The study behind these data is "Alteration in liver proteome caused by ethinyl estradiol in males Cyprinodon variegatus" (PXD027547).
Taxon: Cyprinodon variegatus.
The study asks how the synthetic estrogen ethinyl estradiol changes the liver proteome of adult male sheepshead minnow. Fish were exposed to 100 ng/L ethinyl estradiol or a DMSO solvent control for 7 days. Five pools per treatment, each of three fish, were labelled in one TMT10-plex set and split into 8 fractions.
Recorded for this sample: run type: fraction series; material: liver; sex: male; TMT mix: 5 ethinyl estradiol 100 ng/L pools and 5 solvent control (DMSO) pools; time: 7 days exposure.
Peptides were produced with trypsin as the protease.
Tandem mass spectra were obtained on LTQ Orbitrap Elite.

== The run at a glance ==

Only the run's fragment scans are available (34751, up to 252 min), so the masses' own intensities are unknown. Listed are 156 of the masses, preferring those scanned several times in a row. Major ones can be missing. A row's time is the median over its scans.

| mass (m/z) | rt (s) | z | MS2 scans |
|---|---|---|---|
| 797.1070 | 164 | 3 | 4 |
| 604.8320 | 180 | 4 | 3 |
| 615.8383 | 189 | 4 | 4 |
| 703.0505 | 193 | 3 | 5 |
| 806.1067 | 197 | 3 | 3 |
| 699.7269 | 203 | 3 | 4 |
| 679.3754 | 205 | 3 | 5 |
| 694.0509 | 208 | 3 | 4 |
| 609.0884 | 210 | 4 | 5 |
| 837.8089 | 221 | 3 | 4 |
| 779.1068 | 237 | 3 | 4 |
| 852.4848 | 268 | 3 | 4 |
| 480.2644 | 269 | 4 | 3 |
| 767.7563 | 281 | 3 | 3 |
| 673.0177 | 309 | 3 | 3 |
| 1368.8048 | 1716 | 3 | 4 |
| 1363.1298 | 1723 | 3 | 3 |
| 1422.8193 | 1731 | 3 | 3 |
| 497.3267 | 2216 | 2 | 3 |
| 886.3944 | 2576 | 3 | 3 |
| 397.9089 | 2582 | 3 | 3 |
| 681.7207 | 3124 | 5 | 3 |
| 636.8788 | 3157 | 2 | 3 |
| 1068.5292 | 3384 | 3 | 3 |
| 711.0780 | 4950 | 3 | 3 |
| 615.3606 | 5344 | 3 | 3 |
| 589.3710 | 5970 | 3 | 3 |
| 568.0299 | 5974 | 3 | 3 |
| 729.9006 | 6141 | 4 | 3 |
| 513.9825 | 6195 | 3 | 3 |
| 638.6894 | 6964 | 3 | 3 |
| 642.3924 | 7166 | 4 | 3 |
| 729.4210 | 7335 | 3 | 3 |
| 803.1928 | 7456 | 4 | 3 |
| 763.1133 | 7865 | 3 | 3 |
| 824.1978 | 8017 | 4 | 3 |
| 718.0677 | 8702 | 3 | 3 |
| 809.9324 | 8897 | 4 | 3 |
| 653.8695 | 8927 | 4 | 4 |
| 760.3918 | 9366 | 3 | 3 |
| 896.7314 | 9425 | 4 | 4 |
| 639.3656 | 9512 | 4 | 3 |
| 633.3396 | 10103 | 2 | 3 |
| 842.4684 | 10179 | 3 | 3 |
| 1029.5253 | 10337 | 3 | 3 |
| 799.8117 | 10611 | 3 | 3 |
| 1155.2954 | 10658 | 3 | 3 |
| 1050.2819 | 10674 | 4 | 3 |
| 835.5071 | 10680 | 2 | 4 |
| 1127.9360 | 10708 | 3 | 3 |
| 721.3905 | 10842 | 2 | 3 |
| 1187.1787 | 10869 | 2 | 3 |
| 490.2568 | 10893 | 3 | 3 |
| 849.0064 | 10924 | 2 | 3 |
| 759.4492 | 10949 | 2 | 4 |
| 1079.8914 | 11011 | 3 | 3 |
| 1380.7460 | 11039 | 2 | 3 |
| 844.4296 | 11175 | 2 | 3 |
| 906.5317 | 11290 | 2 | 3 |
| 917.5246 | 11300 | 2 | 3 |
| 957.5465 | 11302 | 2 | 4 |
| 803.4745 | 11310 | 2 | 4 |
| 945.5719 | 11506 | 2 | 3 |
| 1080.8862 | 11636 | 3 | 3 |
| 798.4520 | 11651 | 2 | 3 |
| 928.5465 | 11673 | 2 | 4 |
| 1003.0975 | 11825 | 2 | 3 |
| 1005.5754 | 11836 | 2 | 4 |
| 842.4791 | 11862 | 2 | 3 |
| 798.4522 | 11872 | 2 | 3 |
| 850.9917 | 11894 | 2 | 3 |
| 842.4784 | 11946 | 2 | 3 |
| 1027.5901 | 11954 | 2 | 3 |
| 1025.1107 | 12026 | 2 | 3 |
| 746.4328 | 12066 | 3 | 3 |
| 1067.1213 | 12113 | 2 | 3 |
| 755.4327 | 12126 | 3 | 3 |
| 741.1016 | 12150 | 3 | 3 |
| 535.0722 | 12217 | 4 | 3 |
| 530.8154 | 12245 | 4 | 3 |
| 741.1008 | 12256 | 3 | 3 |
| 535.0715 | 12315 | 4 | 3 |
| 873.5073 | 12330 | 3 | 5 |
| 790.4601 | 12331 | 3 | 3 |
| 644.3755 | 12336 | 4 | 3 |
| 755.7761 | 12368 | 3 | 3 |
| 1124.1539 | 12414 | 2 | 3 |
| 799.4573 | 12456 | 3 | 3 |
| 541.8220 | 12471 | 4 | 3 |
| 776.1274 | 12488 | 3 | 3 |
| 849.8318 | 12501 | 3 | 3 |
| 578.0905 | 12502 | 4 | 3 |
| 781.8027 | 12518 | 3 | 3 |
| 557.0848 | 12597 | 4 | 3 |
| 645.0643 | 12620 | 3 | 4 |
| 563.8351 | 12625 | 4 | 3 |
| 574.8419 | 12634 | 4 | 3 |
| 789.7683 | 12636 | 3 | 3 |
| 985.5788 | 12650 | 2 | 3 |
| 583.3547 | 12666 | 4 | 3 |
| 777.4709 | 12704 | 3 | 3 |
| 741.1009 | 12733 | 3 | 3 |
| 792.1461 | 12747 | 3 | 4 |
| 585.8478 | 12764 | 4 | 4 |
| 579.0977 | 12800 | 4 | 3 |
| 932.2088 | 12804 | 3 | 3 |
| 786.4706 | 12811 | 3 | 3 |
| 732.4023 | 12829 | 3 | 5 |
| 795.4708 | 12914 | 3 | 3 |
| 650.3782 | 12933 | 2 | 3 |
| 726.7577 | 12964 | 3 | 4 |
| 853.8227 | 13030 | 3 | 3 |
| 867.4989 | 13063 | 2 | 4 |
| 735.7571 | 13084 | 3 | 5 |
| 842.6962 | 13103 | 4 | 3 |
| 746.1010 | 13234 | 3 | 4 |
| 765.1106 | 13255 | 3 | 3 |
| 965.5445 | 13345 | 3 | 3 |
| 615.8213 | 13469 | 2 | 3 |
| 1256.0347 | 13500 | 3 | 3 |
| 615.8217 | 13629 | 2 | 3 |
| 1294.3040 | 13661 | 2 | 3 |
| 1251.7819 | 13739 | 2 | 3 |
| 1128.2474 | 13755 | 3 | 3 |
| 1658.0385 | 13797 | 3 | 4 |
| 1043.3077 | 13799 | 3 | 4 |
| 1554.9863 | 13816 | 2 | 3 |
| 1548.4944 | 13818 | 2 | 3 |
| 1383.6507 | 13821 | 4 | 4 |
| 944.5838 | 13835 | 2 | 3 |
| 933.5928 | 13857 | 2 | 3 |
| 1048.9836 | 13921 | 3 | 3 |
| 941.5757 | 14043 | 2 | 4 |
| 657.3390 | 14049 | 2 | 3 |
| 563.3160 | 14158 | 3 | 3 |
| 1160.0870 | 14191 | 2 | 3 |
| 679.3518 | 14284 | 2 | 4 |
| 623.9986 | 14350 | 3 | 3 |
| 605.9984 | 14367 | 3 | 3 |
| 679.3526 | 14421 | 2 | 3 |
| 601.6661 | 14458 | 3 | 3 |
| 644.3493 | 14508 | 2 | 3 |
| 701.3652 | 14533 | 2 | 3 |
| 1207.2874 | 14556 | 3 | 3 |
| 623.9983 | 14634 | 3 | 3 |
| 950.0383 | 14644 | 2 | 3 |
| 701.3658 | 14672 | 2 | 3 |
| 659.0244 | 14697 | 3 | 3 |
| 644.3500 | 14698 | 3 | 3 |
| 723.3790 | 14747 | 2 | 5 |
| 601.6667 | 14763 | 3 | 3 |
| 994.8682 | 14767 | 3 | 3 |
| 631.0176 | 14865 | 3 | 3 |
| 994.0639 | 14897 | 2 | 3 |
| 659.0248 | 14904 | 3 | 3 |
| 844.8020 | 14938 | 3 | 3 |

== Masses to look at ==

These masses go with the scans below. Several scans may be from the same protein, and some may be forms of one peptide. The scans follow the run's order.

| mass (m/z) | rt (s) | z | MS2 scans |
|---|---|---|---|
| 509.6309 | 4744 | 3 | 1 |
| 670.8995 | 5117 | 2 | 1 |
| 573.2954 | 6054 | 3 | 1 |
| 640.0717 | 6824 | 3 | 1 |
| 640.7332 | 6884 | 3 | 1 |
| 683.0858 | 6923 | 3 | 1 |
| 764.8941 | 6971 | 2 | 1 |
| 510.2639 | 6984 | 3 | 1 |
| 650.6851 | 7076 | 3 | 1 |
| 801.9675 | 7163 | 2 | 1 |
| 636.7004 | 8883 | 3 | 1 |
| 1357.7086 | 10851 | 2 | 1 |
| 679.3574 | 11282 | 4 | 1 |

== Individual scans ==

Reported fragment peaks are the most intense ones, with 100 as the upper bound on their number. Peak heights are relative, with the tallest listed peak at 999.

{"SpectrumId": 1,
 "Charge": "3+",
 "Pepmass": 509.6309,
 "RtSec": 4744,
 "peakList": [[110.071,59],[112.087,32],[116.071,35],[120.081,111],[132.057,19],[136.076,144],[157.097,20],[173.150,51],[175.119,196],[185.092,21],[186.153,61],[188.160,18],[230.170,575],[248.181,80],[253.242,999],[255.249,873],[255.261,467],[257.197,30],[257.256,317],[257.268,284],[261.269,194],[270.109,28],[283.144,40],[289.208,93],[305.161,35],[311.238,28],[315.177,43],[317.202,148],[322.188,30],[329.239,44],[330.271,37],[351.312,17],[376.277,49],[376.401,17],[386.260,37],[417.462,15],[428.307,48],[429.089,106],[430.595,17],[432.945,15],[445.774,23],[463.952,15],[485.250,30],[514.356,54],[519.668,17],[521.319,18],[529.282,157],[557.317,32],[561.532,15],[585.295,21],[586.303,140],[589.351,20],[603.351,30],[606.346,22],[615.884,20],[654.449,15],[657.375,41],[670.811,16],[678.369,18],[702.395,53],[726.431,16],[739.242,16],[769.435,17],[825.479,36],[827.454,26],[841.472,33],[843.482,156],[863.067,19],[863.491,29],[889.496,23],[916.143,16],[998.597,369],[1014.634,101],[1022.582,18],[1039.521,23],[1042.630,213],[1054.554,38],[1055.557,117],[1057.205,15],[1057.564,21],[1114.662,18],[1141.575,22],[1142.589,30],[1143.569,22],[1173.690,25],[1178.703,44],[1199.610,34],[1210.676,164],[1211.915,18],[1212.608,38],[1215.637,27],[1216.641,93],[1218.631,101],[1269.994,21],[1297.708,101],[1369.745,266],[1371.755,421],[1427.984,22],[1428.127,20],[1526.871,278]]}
Peptide: (tmt)-SPDGVK(tmt)YFR
Est. probability: 0.99
Also possible: -
From: Cytochrome b5 (A0A3Q2CMW9)
Peak annotations:
112.087 immonium R-17
120.081 immonium F
136.076 immonium Y
175.119 y1
230.170 tag ion
270.109 internal PDG
289.208 a1
305.161 y2-17
317.202 b1
322.188 y2
386.260 a2
485.250 y3
514.356 internal GVK(tmt)
529.282 b3
557.317 y7(2+)
586.303 b4
603.351 b7(2+)
726.431 internal PDGVK(tmt)
825.479 y4-17
889.496 internal PDGVK(tmt)Y
998.597 y6
1014.634 a6
1042.630 b6
1210.676 y8
1526.871 parent

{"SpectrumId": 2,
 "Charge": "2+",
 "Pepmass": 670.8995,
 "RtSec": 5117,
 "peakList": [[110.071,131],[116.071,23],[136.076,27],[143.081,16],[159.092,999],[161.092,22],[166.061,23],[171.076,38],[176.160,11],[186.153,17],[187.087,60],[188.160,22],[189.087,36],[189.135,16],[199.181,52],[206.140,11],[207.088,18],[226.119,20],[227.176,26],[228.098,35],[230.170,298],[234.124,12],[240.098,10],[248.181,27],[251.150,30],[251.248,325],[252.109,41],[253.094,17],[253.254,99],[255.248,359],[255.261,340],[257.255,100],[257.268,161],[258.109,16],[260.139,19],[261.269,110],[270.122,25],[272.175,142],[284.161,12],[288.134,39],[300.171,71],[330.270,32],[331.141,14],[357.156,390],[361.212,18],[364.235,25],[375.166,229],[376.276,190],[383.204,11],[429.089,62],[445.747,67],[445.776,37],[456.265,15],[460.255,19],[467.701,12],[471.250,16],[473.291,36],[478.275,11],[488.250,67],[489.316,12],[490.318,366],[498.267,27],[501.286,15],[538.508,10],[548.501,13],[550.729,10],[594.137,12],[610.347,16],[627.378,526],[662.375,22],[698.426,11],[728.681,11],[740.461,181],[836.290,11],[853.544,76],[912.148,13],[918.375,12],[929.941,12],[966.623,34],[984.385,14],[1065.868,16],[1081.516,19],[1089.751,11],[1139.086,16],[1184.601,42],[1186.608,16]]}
Peptide: STWIIIHNK(tmt)
Est. probability: 0.99
Also possible: -
From: Cytochrome b5 (A0A3Q2CMW9)
Peak annotations:
110.071 immonium H
159.092 immonium W
161.092 a2
171.076 b2-18
189.087 b2
199.181 internal II-28
227.176 internal II
230.170 tag ion
251.150 internal IH
252.109 internal HN
260.139 internal TW-28
270.122 internal TW-18
272.175 internal WI-28
288.134 internal TW
300.171 internal WI
357.156 b3-18
364.235 internal IIH
375.166 b3
376.276 y1
460.255 a4
473.291 y2-17
478.275 internal IIHN
488.250 b4
490.318 y2
610.347 y3-17
627.378 y3
740.461 y4
853.544 y5
966.623 y6

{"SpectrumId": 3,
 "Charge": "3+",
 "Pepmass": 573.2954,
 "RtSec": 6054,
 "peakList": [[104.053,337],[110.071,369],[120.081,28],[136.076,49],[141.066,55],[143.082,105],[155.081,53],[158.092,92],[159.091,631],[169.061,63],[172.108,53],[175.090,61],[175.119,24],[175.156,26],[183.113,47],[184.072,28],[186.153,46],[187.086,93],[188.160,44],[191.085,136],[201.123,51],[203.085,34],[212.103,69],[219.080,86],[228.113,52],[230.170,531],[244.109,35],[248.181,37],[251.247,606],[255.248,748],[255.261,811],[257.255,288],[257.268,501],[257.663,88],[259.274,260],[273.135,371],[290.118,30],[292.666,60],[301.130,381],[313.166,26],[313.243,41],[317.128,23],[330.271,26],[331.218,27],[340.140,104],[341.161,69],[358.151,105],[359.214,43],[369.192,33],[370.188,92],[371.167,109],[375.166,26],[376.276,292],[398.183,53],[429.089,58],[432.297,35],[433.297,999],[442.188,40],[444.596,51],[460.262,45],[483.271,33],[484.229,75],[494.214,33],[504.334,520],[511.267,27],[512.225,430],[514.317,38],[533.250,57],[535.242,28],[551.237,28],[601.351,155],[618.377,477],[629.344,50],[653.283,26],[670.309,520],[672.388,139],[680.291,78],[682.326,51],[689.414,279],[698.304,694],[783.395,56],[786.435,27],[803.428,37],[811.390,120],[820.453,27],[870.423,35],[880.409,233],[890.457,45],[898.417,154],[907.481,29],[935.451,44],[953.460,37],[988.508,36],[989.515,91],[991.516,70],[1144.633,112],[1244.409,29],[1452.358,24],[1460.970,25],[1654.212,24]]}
Peptide: HYGPGWLSMANAGK(tmt)
Est. probability: 0.99
Also possible: -
From: Peptidyl-prolyl cis-trans isomerase (A0A3Q2C785)
Peak annotations:
104.053 immonium M
110.071 immonium H
136.076 immonium Y
155.081 internal GP
159.091 immonium W
175.090 internal MA-28
183.113 internal LS-18
191.085 internal SM-28
201.123 internal LS
203.085 internal MA
212.103 internal GPG
219.080 internal SM
230.170 tag ion
244.109 internal GW
273.135 a2
290.118 internal SMA
301.130 b2
317.128 internal MAN
340.140 b3-18
341.161 internal PGW
358.151 b3
375.166 internal YGPG
376.276 y1
398.183 internal GPGW
433.297 y2
484.229 a5
494.214 b5-18
504.334 y3
512.225 b5
601.351 y4-17
618.377 y4
670.309 a6
672.388 y5-17
680.291 b6-18
689.414 y5
698.304 b6
783.395 a7
803.428 y6-17
811.390 b7
820.453 y6
870.423 a8
880.409 b8-18
890.457 y7-17
898.417 b8
907.481 y7

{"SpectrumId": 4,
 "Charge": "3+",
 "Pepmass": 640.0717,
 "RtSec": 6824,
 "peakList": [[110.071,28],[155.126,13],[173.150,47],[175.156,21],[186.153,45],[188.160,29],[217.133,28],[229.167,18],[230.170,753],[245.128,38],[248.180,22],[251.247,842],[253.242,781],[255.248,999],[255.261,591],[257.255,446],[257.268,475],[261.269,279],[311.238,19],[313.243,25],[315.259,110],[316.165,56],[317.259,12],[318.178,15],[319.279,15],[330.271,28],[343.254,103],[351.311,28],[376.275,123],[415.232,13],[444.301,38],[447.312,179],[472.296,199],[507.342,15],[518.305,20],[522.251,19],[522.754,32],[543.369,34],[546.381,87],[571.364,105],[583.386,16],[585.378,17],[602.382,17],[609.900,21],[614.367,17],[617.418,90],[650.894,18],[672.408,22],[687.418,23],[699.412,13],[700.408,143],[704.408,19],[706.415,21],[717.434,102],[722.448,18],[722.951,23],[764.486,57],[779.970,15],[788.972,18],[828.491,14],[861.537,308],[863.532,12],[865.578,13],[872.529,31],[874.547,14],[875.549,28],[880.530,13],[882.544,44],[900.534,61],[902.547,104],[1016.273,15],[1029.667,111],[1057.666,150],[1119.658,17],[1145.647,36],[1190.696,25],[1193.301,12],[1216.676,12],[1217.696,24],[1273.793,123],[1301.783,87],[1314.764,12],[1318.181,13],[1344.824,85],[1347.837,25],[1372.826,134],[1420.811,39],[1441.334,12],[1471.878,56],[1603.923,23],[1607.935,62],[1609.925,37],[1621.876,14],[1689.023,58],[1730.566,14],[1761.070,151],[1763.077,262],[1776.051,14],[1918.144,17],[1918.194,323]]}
Peptide: (tmt)-IEVEK(tmt)PFAVAK(tmt)
Est. probability: 0.99
Also possible: -
From: Peptidyl-prolyl cis-trans isomerase (A0A3Q2C785)
Peak annotations:
230.170 tag ion
315.259 a1
316.165 internal PFA
318.178 internal FAV
343.254 b1
376.275 y1
415.232 internal PFAV
444.301 a2
447.312 y2
472.296 b2
543.369 a3
546.381 y3
571.364 b3
602.382 internal K(tmt)PF
609.900 y7(2+)
617.418 y4
672.408 a4
700.408 b4
764.486 y5
779.970 y10-17(2+)
861.537 y6
1029.667 a5
1057.666 b5
1273.793 a7
1301.783 b7
1344.824 a8
1347.837 y8
1372.826 b8
1471.878 b9
1918.194 parent

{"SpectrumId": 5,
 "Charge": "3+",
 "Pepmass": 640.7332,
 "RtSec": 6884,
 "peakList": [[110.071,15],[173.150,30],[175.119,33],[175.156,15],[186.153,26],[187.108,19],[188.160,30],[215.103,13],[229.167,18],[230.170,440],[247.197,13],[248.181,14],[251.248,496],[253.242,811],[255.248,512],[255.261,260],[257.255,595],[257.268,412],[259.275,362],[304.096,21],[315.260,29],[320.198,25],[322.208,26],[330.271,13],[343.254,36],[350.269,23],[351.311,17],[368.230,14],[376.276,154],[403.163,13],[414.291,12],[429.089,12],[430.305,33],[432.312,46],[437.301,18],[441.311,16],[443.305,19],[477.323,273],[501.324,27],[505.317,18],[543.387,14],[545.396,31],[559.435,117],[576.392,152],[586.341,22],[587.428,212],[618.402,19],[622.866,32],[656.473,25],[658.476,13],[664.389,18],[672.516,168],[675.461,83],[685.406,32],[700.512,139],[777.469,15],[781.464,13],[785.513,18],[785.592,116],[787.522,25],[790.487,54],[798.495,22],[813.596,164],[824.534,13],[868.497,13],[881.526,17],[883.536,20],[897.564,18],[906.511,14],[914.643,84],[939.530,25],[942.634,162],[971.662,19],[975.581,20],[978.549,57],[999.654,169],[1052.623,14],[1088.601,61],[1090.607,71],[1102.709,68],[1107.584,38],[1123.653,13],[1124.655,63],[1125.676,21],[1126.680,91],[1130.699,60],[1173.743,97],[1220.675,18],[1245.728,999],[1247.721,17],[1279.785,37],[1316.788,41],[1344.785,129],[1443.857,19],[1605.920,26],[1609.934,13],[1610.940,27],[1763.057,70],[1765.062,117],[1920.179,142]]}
Peptide: (tmt)-K(tmt)ILEGMDVVTK(tmt)
Est. probability: 0.99
Also possible: -
From: Peptidyl-prolyl cis-trans isomerase (A0A3Q2C785)
Peak annotations:
230.170 tag ion
304.096 internal GMD
376.276 y1
403.163 internal GMDV
477.323 y2
559.435 a1
576.392 y3
587.428 b1
664.389 b8-17(2+)
672.516 a2
675.461 y4
700.512 b2
790.487 y5
813.596 b3
914.643 a4
942.634 b4
971.662 a5
978.549 y7
999.654 b5
1102.709 a6
1107.584 y8
1130.699 b6
1220.675 y9
1245.728 b7
1344.785 b8
1443.857 b9
1920.179 parent

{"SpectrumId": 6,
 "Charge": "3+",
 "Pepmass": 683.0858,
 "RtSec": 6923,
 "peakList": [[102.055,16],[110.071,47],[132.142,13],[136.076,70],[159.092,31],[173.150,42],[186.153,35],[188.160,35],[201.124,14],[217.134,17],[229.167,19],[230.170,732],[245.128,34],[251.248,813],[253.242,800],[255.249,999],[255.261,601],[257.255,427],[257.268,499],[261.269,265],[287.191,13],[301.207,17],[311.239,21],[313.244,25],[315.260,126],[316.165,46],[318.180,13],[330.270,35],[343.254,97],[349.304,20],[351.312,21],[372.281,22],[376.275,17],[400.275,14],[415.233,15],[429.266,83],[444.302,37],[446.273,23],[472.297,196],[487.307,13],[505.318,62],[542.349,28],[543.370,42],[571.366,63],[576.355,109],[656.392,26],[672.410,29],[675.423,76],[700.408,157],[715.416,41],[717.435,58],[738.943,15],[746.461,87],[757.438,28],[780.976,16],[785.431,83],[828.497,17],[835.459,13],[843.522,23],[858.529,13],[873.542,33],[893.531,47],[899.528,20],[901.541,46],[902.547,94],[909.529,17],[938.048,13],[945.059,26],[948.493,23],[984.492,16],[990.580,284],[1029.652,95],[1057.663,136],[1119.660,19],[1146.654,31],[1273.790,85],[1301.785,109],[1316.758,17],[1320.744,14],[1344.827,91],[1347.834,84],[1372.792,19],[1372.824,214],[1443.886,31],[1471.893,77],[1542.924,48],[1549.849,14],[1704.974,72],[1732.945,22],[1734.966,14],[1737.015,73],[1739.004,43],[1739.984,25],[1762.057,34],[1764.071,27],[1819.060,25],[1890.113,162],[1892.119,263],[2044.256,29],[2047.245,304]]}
Against scan 4, this peptide measures about 129.04 Da heavier. Recurring here: scan 4's b1, b2, b3, b4, b5, b7, b8 and b9. Shifted by that mass: scan 4's y1 to 505.318 (y2 here), y2 to 576.355 (y3 here), y3 to 675.423 (y4 here), y4 to 746.461 (y5 here), y5 to 893.531 (y6 here).
Peptide: (tmt)-IEVEK(tmt)PFAVAK(tmt)E
Est. probability: 0.99
Also possible: -
From: Peptidyl-prolyl cis-trans isomerase (A0A3Q2C785)
Peak annotations:
102.055 immonium E
230.170 tag ion
315.260 a1
316.165 internal PFA
318.180 internal FAV
343.254 b1
415.233 internal PFAV
444.302 a2
472.297 b2
487.307 y2-18
505.318 y2
543.370 a3
571.366 b3
576.355 y3
672.410 a4
675.423 y4
700.408 b4
715.416 internal EVEK(tmt)
738.943 y9(2+)
746.461 y5
843.522 internal PFAVAK(tmt)
893.531 y6
990.580 y7
1057.663 b5
1273.790 a7
1301.785 b7
1344.827 a8
1347.834 y8
1372.824 b8
1471.893 b9
1542.924 b10
2047.245 parent

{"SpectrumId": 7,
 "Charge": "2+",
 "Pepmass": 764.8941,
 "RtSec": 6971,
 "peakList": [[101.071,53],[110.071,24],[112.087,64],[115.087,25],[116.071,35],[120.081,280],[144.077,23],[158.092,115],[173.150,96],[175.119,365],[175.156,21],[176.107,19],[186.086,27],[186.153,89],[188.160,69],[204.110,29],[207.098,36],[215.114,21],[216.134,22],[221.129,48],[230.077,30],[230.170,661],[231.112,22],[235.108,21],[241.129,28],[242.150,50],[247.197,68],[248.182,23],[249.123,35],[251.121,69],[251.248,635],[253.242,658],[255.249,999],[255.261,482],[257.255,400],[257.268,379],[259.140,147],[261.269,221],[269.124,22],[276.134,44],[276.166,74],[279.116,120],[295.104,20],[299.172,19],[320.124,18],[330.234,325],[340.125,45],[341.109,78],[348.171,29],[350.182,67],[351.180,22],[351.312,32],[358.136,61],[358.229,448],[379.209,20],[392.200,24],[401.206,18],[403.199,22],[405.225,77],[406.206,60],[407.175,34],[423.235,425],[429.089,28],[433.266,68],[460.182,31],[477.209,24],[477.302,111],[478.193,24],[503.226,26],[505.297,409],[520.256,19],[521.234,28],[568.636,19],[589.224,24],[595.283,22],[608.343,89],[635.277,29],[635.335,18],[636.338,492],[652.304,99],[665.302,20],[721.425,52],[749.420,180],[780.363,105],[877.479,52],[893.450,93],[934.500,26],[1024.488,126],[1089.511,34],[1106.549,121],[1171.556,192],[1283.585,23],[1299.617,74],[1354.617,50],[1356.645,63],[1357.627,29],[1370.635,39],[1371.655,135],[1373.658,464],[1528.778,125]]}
Peptide: (tmt)-QFMIQGGDFTR
Est. probability: 0.99
Also possible: -
From: Peptidyl-prolyl cis-trans isomerase (A0A3Q2C785)
Peak annotations:
101.071 immonium Q
112.087 immonium R-17
120.081 immonium F
158.092 y1-17
175.119 y1
230.077 internal GGD
230.170 tag ion
259.140 y2-17
276.166 y2
299.172 internal IQG
320.124 internal GDF
330.234 a1
358.136 internal QGGD
358.229 b1
392.200 internal FMI
405.225 y3-18
406.206 y3-17
423.235 y3
477.302 a2
505.297 b2
520.256 y4-18
521.234 y4-17
595.283 y5
608.343 a3
635.277 y6-17
636.338 b3
652.304 y6
721.425 a4
749.420 b4
780.363 y7
877.479 b5
893.450 y8
934.500 b6
1024.488 y9
1106.549 b8
1171.556 y10
1528.778 parent

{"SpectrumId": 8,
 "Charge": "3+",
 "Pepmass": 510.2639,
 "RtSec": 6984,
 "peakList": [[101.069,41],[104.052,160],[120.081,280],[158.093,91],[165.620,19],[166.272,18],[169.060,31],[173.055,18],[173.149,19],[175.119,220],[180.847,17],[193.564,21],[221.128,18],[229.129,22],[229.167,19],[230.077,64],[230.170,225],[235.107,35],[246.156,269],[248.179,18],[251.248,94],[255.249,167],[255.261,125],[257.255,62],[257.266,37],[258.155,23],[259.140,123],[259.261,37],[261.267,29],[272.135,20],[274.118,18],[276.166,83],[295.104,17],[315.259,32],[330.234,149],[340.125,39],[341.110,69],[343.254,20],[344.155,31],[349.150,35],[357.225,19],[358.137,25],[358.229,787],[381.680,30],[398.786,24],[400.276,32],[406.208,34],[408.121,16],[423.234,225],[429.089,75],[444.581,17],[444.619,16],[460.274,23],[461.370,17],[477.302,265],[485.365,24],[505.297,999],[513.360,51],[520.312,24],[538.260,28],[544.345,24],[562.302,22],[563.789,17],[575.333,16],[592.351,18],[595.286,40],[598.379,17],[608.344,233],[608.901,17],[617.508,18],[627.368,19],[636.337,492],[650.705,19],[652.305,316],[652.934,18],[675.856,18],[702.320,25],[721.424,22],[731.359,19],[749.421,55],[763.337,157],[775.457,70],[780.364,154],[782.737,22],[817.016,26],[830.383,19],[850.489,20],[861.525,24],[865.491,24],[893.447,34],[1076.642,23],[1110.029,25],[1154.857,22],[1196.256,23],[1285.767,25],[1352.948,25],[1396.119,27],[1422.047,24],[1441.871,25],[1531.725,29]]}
Same neutral mass as scan 7, in a different charge state and at about the same time. The peaks in common include scan 7's b4, y1, y2, y3, y5, y6, y7 and y8.
Peptide: (tmt)-QFMIQGGDFTR
Est. probability: 0.99
Also possible: -
From: Peptidyl-prolyl cis-trans isomerase (A0A3Q2C785)
Peak annotations:
104.052 immonium M
120.081 immonium F
158.093 y1-17
173.055 internal GD
175.119 y1
230.077 internal GGD
230.170 tag ion
258.155 y2-18
259.140 y2-17
276.166 y2
330.234 a1
358.137 internal QGGD
358.229 b1
381.680 y7-18(2+)
406.208 y3-17
423.234 y3
477.302 a2
505.297 b2
538.260 y4
595.286 y5
608.344 a3
636.337 b3
652.305 y6
721.424 a4
749.421 b4
763.337 y7-17
780.364 y7
893.447 y8

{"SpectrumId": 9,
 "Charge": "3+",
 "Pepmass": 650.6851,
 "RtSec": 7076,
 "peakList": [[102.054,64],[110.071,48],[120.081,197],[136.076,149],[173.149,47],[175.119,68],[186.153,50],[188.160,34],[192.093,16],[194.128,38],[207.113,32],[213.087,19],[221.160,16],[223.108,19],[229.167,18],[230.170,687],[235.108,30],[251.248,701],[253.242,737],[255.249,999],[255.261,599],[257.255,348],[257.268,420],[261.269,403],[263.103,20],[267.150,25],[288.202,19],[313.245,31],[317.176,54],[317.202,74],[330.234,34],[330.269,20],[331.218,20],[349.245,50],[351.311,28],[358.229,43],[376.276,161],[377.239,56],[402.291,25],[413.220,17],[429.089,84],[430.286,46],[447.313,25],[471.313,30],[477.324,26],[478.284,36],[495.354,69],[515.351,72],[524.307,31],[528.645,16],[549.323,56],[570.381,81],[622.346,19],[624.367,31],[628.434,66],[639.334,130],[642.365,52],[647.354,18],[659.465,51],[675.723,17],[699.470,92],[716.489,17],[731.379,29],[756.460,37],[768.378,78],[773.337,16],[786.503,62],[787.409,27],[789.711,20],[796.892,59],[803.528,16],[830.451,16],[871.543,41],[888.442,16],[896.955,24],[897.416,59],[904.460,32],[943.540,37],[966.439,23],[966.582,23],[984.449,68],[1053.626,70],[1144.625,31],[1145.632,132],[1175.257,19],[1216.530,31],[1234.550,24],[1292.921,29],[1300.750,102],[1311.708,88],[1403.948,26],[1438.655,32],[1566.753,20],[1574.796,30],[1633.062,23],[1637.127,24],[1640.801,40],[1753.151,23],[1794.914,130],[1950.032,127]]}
Peptide: (tmt)-FFDEESYSALRK(tmt)
Est. probability: 0.99
Also possible: -
From: Translocon-associated protein subunit delta (A0A3Q2DJS7)
Peak annotations:
102.054 immonium E
120.081 immonium F
136.076 immonium Y
230.170 tag ion
349.245 a1
376.276 y1
377.239 b1
515.351 y2-17
524.307 b2
628.434 y3-17
639.334 b3
647.354 y9-18(2+)
699.470 y4-17
716.489 y4
768.378 b4
786.503 y5-17
787.409 y11(2+)
803.528 y5
897.416 b5
966.439 b6-18
966.582 y6
984.449 b6
1053.626 y7
1216.530 b8-18
1234.550 b8
1311.708 y9
1950.032 parent

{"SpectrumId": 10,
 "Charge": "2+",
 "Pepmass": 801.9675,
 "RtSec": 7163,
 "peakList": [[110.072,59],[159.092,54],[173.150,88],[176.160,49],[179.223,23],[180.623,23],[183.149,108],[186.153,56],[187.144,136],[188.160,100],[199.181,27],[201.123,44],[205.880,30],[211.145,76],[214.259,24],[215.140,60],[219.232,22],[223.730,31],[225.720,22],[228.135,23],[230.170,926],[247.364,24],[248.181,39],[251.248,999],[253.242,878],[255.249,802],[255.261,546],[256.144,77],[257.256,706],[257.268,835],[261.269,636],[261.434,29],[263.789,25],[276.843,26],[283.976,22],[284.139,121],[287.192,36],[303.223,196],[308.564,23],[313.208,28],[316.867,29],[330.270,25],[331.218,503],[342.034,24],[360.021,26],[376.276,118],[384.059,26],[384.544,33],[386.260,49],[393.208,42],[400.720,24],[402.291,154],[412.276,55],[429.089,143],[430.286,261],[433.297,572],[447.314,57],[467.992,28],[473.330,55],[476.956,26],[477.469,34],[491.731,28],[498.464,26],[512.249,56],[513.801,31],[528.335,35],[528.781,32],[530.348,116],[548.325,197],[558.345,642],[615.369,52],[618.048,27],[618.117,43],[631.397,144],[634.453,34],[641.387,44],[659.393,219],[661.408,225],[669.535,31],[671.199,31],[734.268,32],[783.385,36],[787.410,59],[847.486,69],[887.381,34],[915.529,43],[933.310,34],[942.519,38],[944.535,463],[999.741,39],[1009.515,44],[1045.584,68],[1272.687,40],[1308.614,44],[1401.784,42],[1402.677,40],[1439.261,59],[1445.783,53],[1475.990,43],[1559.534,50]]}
Peptide: (tmt)-TVQTPWLDGK(tmt)
Est. probability: 0.99
Also possible: -
From: Peptidyl-prolyl cis-trans isomerase (A0A3Q2C785)
Peak annotations:
159.092 immonium W
230.170 tag ion
303.223 a1
331.218 b1
376.276 y1
402.291 a2
412.276 b2-18
430.286 b2
433.297 y2
512.249 internal PWLD
530.348 a3
548.325 y3
558.345 b3
631.397 a4
641.387 b4-18
659.393 b4
661.408 y4
847.486 y5
942.519 b6
944.535 y6
1045.584 y7

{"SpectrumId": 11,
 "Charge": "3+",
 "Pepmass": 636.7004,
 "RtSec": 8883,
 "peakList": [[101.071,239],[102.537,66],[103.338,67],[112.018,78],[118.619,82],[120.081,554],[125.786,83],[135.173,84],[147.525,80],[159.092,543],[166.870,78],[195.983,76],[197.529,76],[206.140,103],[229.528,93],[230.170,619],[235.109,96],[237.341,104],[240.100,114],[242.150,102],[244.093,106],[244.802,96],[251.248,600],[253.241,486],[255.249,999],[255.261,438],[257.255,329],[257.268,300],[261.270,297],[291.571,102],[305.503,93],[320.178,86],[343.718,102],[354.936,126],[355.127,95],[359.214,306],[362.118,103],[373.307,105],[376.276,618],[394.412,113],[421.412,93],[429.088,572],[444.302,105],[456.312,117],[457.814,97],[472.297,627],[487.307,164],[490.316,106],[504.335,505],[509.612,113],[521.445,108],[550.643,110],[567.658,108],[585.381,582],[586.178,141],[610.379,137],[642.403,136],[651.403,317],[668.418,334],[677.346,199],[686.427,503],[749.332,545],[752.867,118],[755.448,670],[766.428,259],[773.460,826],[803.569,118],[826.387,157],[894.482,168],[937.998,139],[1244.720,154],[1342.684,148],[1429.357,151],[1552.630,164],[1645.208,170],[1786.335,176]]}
Peptide: (tmt)-EILTSLQQDFQK(tmt)
Est. probability: 0.99
Also possible: -
From: Prefoldin subunit 6 (A0A3Q2DC19)
Peak annotations:
101.071 immonium Q
120.081 immonium F
230.170 tag ion
359.214 b1
376.276 y1
444.302 a2
472.297 b2
487.307 y2-17
504.335 y2
585.381 b3
651.403 y3
668.418 b4-18
686.427 b4
755.448 b5-18
766.428 y4
773.460 b5
894.482 y5

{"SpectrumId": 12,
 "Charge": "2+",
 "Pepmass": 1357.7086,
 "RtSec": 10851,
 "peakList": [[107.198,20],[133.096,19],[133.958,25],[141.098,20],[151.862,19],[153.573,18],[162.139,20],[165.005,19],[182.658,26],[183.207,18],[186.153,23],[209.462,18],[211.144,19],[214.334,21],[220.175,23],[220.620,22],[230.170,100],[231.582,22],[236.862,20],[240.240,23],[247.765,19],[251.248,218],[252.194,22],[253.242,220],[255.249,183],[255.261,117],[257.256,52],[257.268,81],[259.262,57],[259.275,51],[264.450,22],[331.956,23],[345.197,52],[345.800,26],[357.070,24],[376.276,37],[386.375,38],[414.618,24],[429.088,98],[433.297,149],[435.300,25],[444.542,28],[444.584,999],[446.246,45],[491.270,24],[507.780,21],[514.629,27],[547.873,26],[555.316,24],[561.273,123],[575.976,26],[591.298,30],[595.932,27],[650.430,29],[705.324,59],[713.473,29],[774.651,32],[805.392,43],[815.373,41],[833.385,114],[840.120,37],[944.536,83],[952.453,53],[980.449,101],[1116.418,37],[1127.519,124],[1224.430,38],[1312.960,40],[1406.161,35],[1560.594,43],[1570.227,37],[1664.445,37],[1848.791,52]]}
Compared with scan 10, the neutral mass is about 1111.48 Da heavier. Shared peaks include scan 10's y1, y2 and y6.
Peptide: (tmt)-DTN(deam)GSQFFITTVQTPWLDGK(tmt)
Est. probability: 0.99
Also possible: -
From: Peptidyl-prolyl cis-trans isomerase (A0A3Q2C785)
Peak annotations:
230.170 tag ion
345.197 b1
376.276 y1
433.297 y2
446.246 b2
561.273 b3
705.324 b5
805.392 a6
815.373 b6-18
833.385 b6
944.536 y6
952.453 a7
980.449 b7
1127.519 b8

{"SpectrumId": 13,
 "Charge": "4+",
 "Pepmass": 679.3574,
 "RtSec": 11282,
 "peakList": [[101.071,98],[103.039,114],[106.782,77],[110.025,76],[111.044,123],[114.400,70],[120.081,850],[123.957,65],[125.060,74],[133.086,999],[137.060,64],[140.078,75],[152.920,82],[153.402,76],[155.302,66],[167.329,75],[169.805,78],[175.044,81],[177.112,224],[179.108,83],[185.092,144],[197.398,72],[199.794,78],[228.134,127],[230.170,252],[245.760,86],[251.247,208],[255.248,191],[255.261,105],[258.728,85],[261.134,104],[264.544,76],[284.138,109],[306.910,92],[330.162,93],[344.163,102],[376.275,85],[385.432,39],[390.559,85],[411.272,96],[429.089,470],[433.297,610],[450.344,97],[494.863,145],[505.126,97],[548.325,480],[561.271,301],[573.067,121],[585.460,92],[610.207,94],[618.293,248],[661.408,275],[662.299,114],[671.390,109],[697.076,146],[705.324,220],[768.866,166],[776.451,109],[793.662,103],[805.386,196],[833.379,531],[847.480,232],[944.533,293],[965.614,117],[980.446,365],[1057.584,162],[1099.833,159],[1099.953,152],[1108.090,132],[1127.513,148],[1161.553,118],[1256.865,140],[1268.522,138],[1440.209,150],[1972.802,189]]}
Same neutral mass as scan 12, in a different charge state, but 7 min later. The peaks in common include that scan's b3, b5, b6, b7, b8, y1, y2 and y6.
Peptide: (tmt)-DTN(deam)GSQFFITTVQTPWLDGK(tmt)
Est. probability: 0.95
Also possible: -
From: Peptidyl-prolyl cis-trans isomerase (A0A3Q2C785)
Peak annotations:
101.071 immonium Q
120.081 immonium F
230.170 tag ion
376.275 y1
433.297 y2
548.325 y3
561.271 b3
618.293 b4
661.408 y4
705.324 b5
805.386 a6
833.379 b6
847.480 y5
944.533 y6
980.446 b7
1127.513 b8

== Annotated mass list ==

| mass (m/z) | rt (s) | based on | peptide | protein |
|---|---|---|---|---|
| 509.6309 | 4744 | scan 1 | (tmt)-SPDGVK(tmt)YFR | Cytochrome b5 (A0A3Q2CMW9) |
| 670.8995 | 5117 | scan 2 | STWIIIHNK(tmt) | Cytochrome b5 (A0A3Q2CMW9) |
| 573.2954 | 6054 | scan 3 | HYGPGWLSMANAGK(tmt) | Peptidyl-prolyl cis-trans isomerase (A0A3Q2C785) |
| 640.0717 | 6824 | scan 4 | (tmt)-IEVEK(tmt)PFAVAK(tmt) | Peptidyl-prolyl cis-trans isomerase (A0A3Q2C785) |
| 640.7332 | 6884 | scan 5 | (tmt)-K(tmt)ILEGMDVVTK(tmt) | Peptidyl-prolyl cis-trans isomerase (A0A3Q2C785) |
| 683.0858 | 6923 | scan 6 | (tmt)-IEVEK(tmt)PFAVAK(tmt)E | Peptidyl-prolyl cis-trans isomerase (A0A3Q2C785) |
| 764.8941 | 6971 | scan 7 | (tmt)-QFMIQGGDFTR | Peptidyl-prolyl cis-trans isomerase (A0A3Q2C785) |
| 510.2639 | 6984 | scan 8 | (tmt)-QFMIQGGDFTR | Peptidyl-prolyl cis-trans isomerase (A0A3Q2C785) |
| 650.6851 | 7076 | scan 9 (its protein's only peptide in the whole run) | (tmt)-FFDEESYSALRK(tmt) | Translocon-associated protein subunit delta (A0A3Q2DJS7) (rests on one peptide) |
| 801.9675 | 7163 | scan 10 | (tmt)-TVQTPWLDGK(tmt) | Peptidyl-prolyl cis-trans isomerase (A0A3Q2C785) |
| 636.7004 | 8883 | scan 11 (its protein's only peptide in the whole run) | (tmt)-EILTSLQQDFQK(tmt) | Prefoldin subunit 6 (A0A3Q2DC19) (rests on one peptide) |
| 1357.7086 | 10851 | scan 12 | (tmt)-DTN(deam)GSQFFITTVQTPWLDGK(tmt) | Peptidyl-prolyl cis-trans isomerase (A0A3Q2C785) |
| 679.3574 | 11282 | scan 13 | (tmt)-DTN(deam)GSQFFITTVQTPWLDGK(tmt) | Peptidyl-prolyl cis-trans isomerase (A0A3Q2C785) |

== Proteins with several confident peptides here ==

- Scans 1 and 2: 2 peptides of Cytochrome b5 (A0A3Q2CMW9). These scans cover residues 8-16 and 28-36 of its 137 residues.
- Scans 3, 4, 5, 6, 7, 8, 10, 12 and 13: 7 peptides of Peptidyl-prolyl cis-trans isomerase (A0A3Q2C785). These scans cover residues 99-109, 132-165, 171-181 and 205-216 of its 216 residues.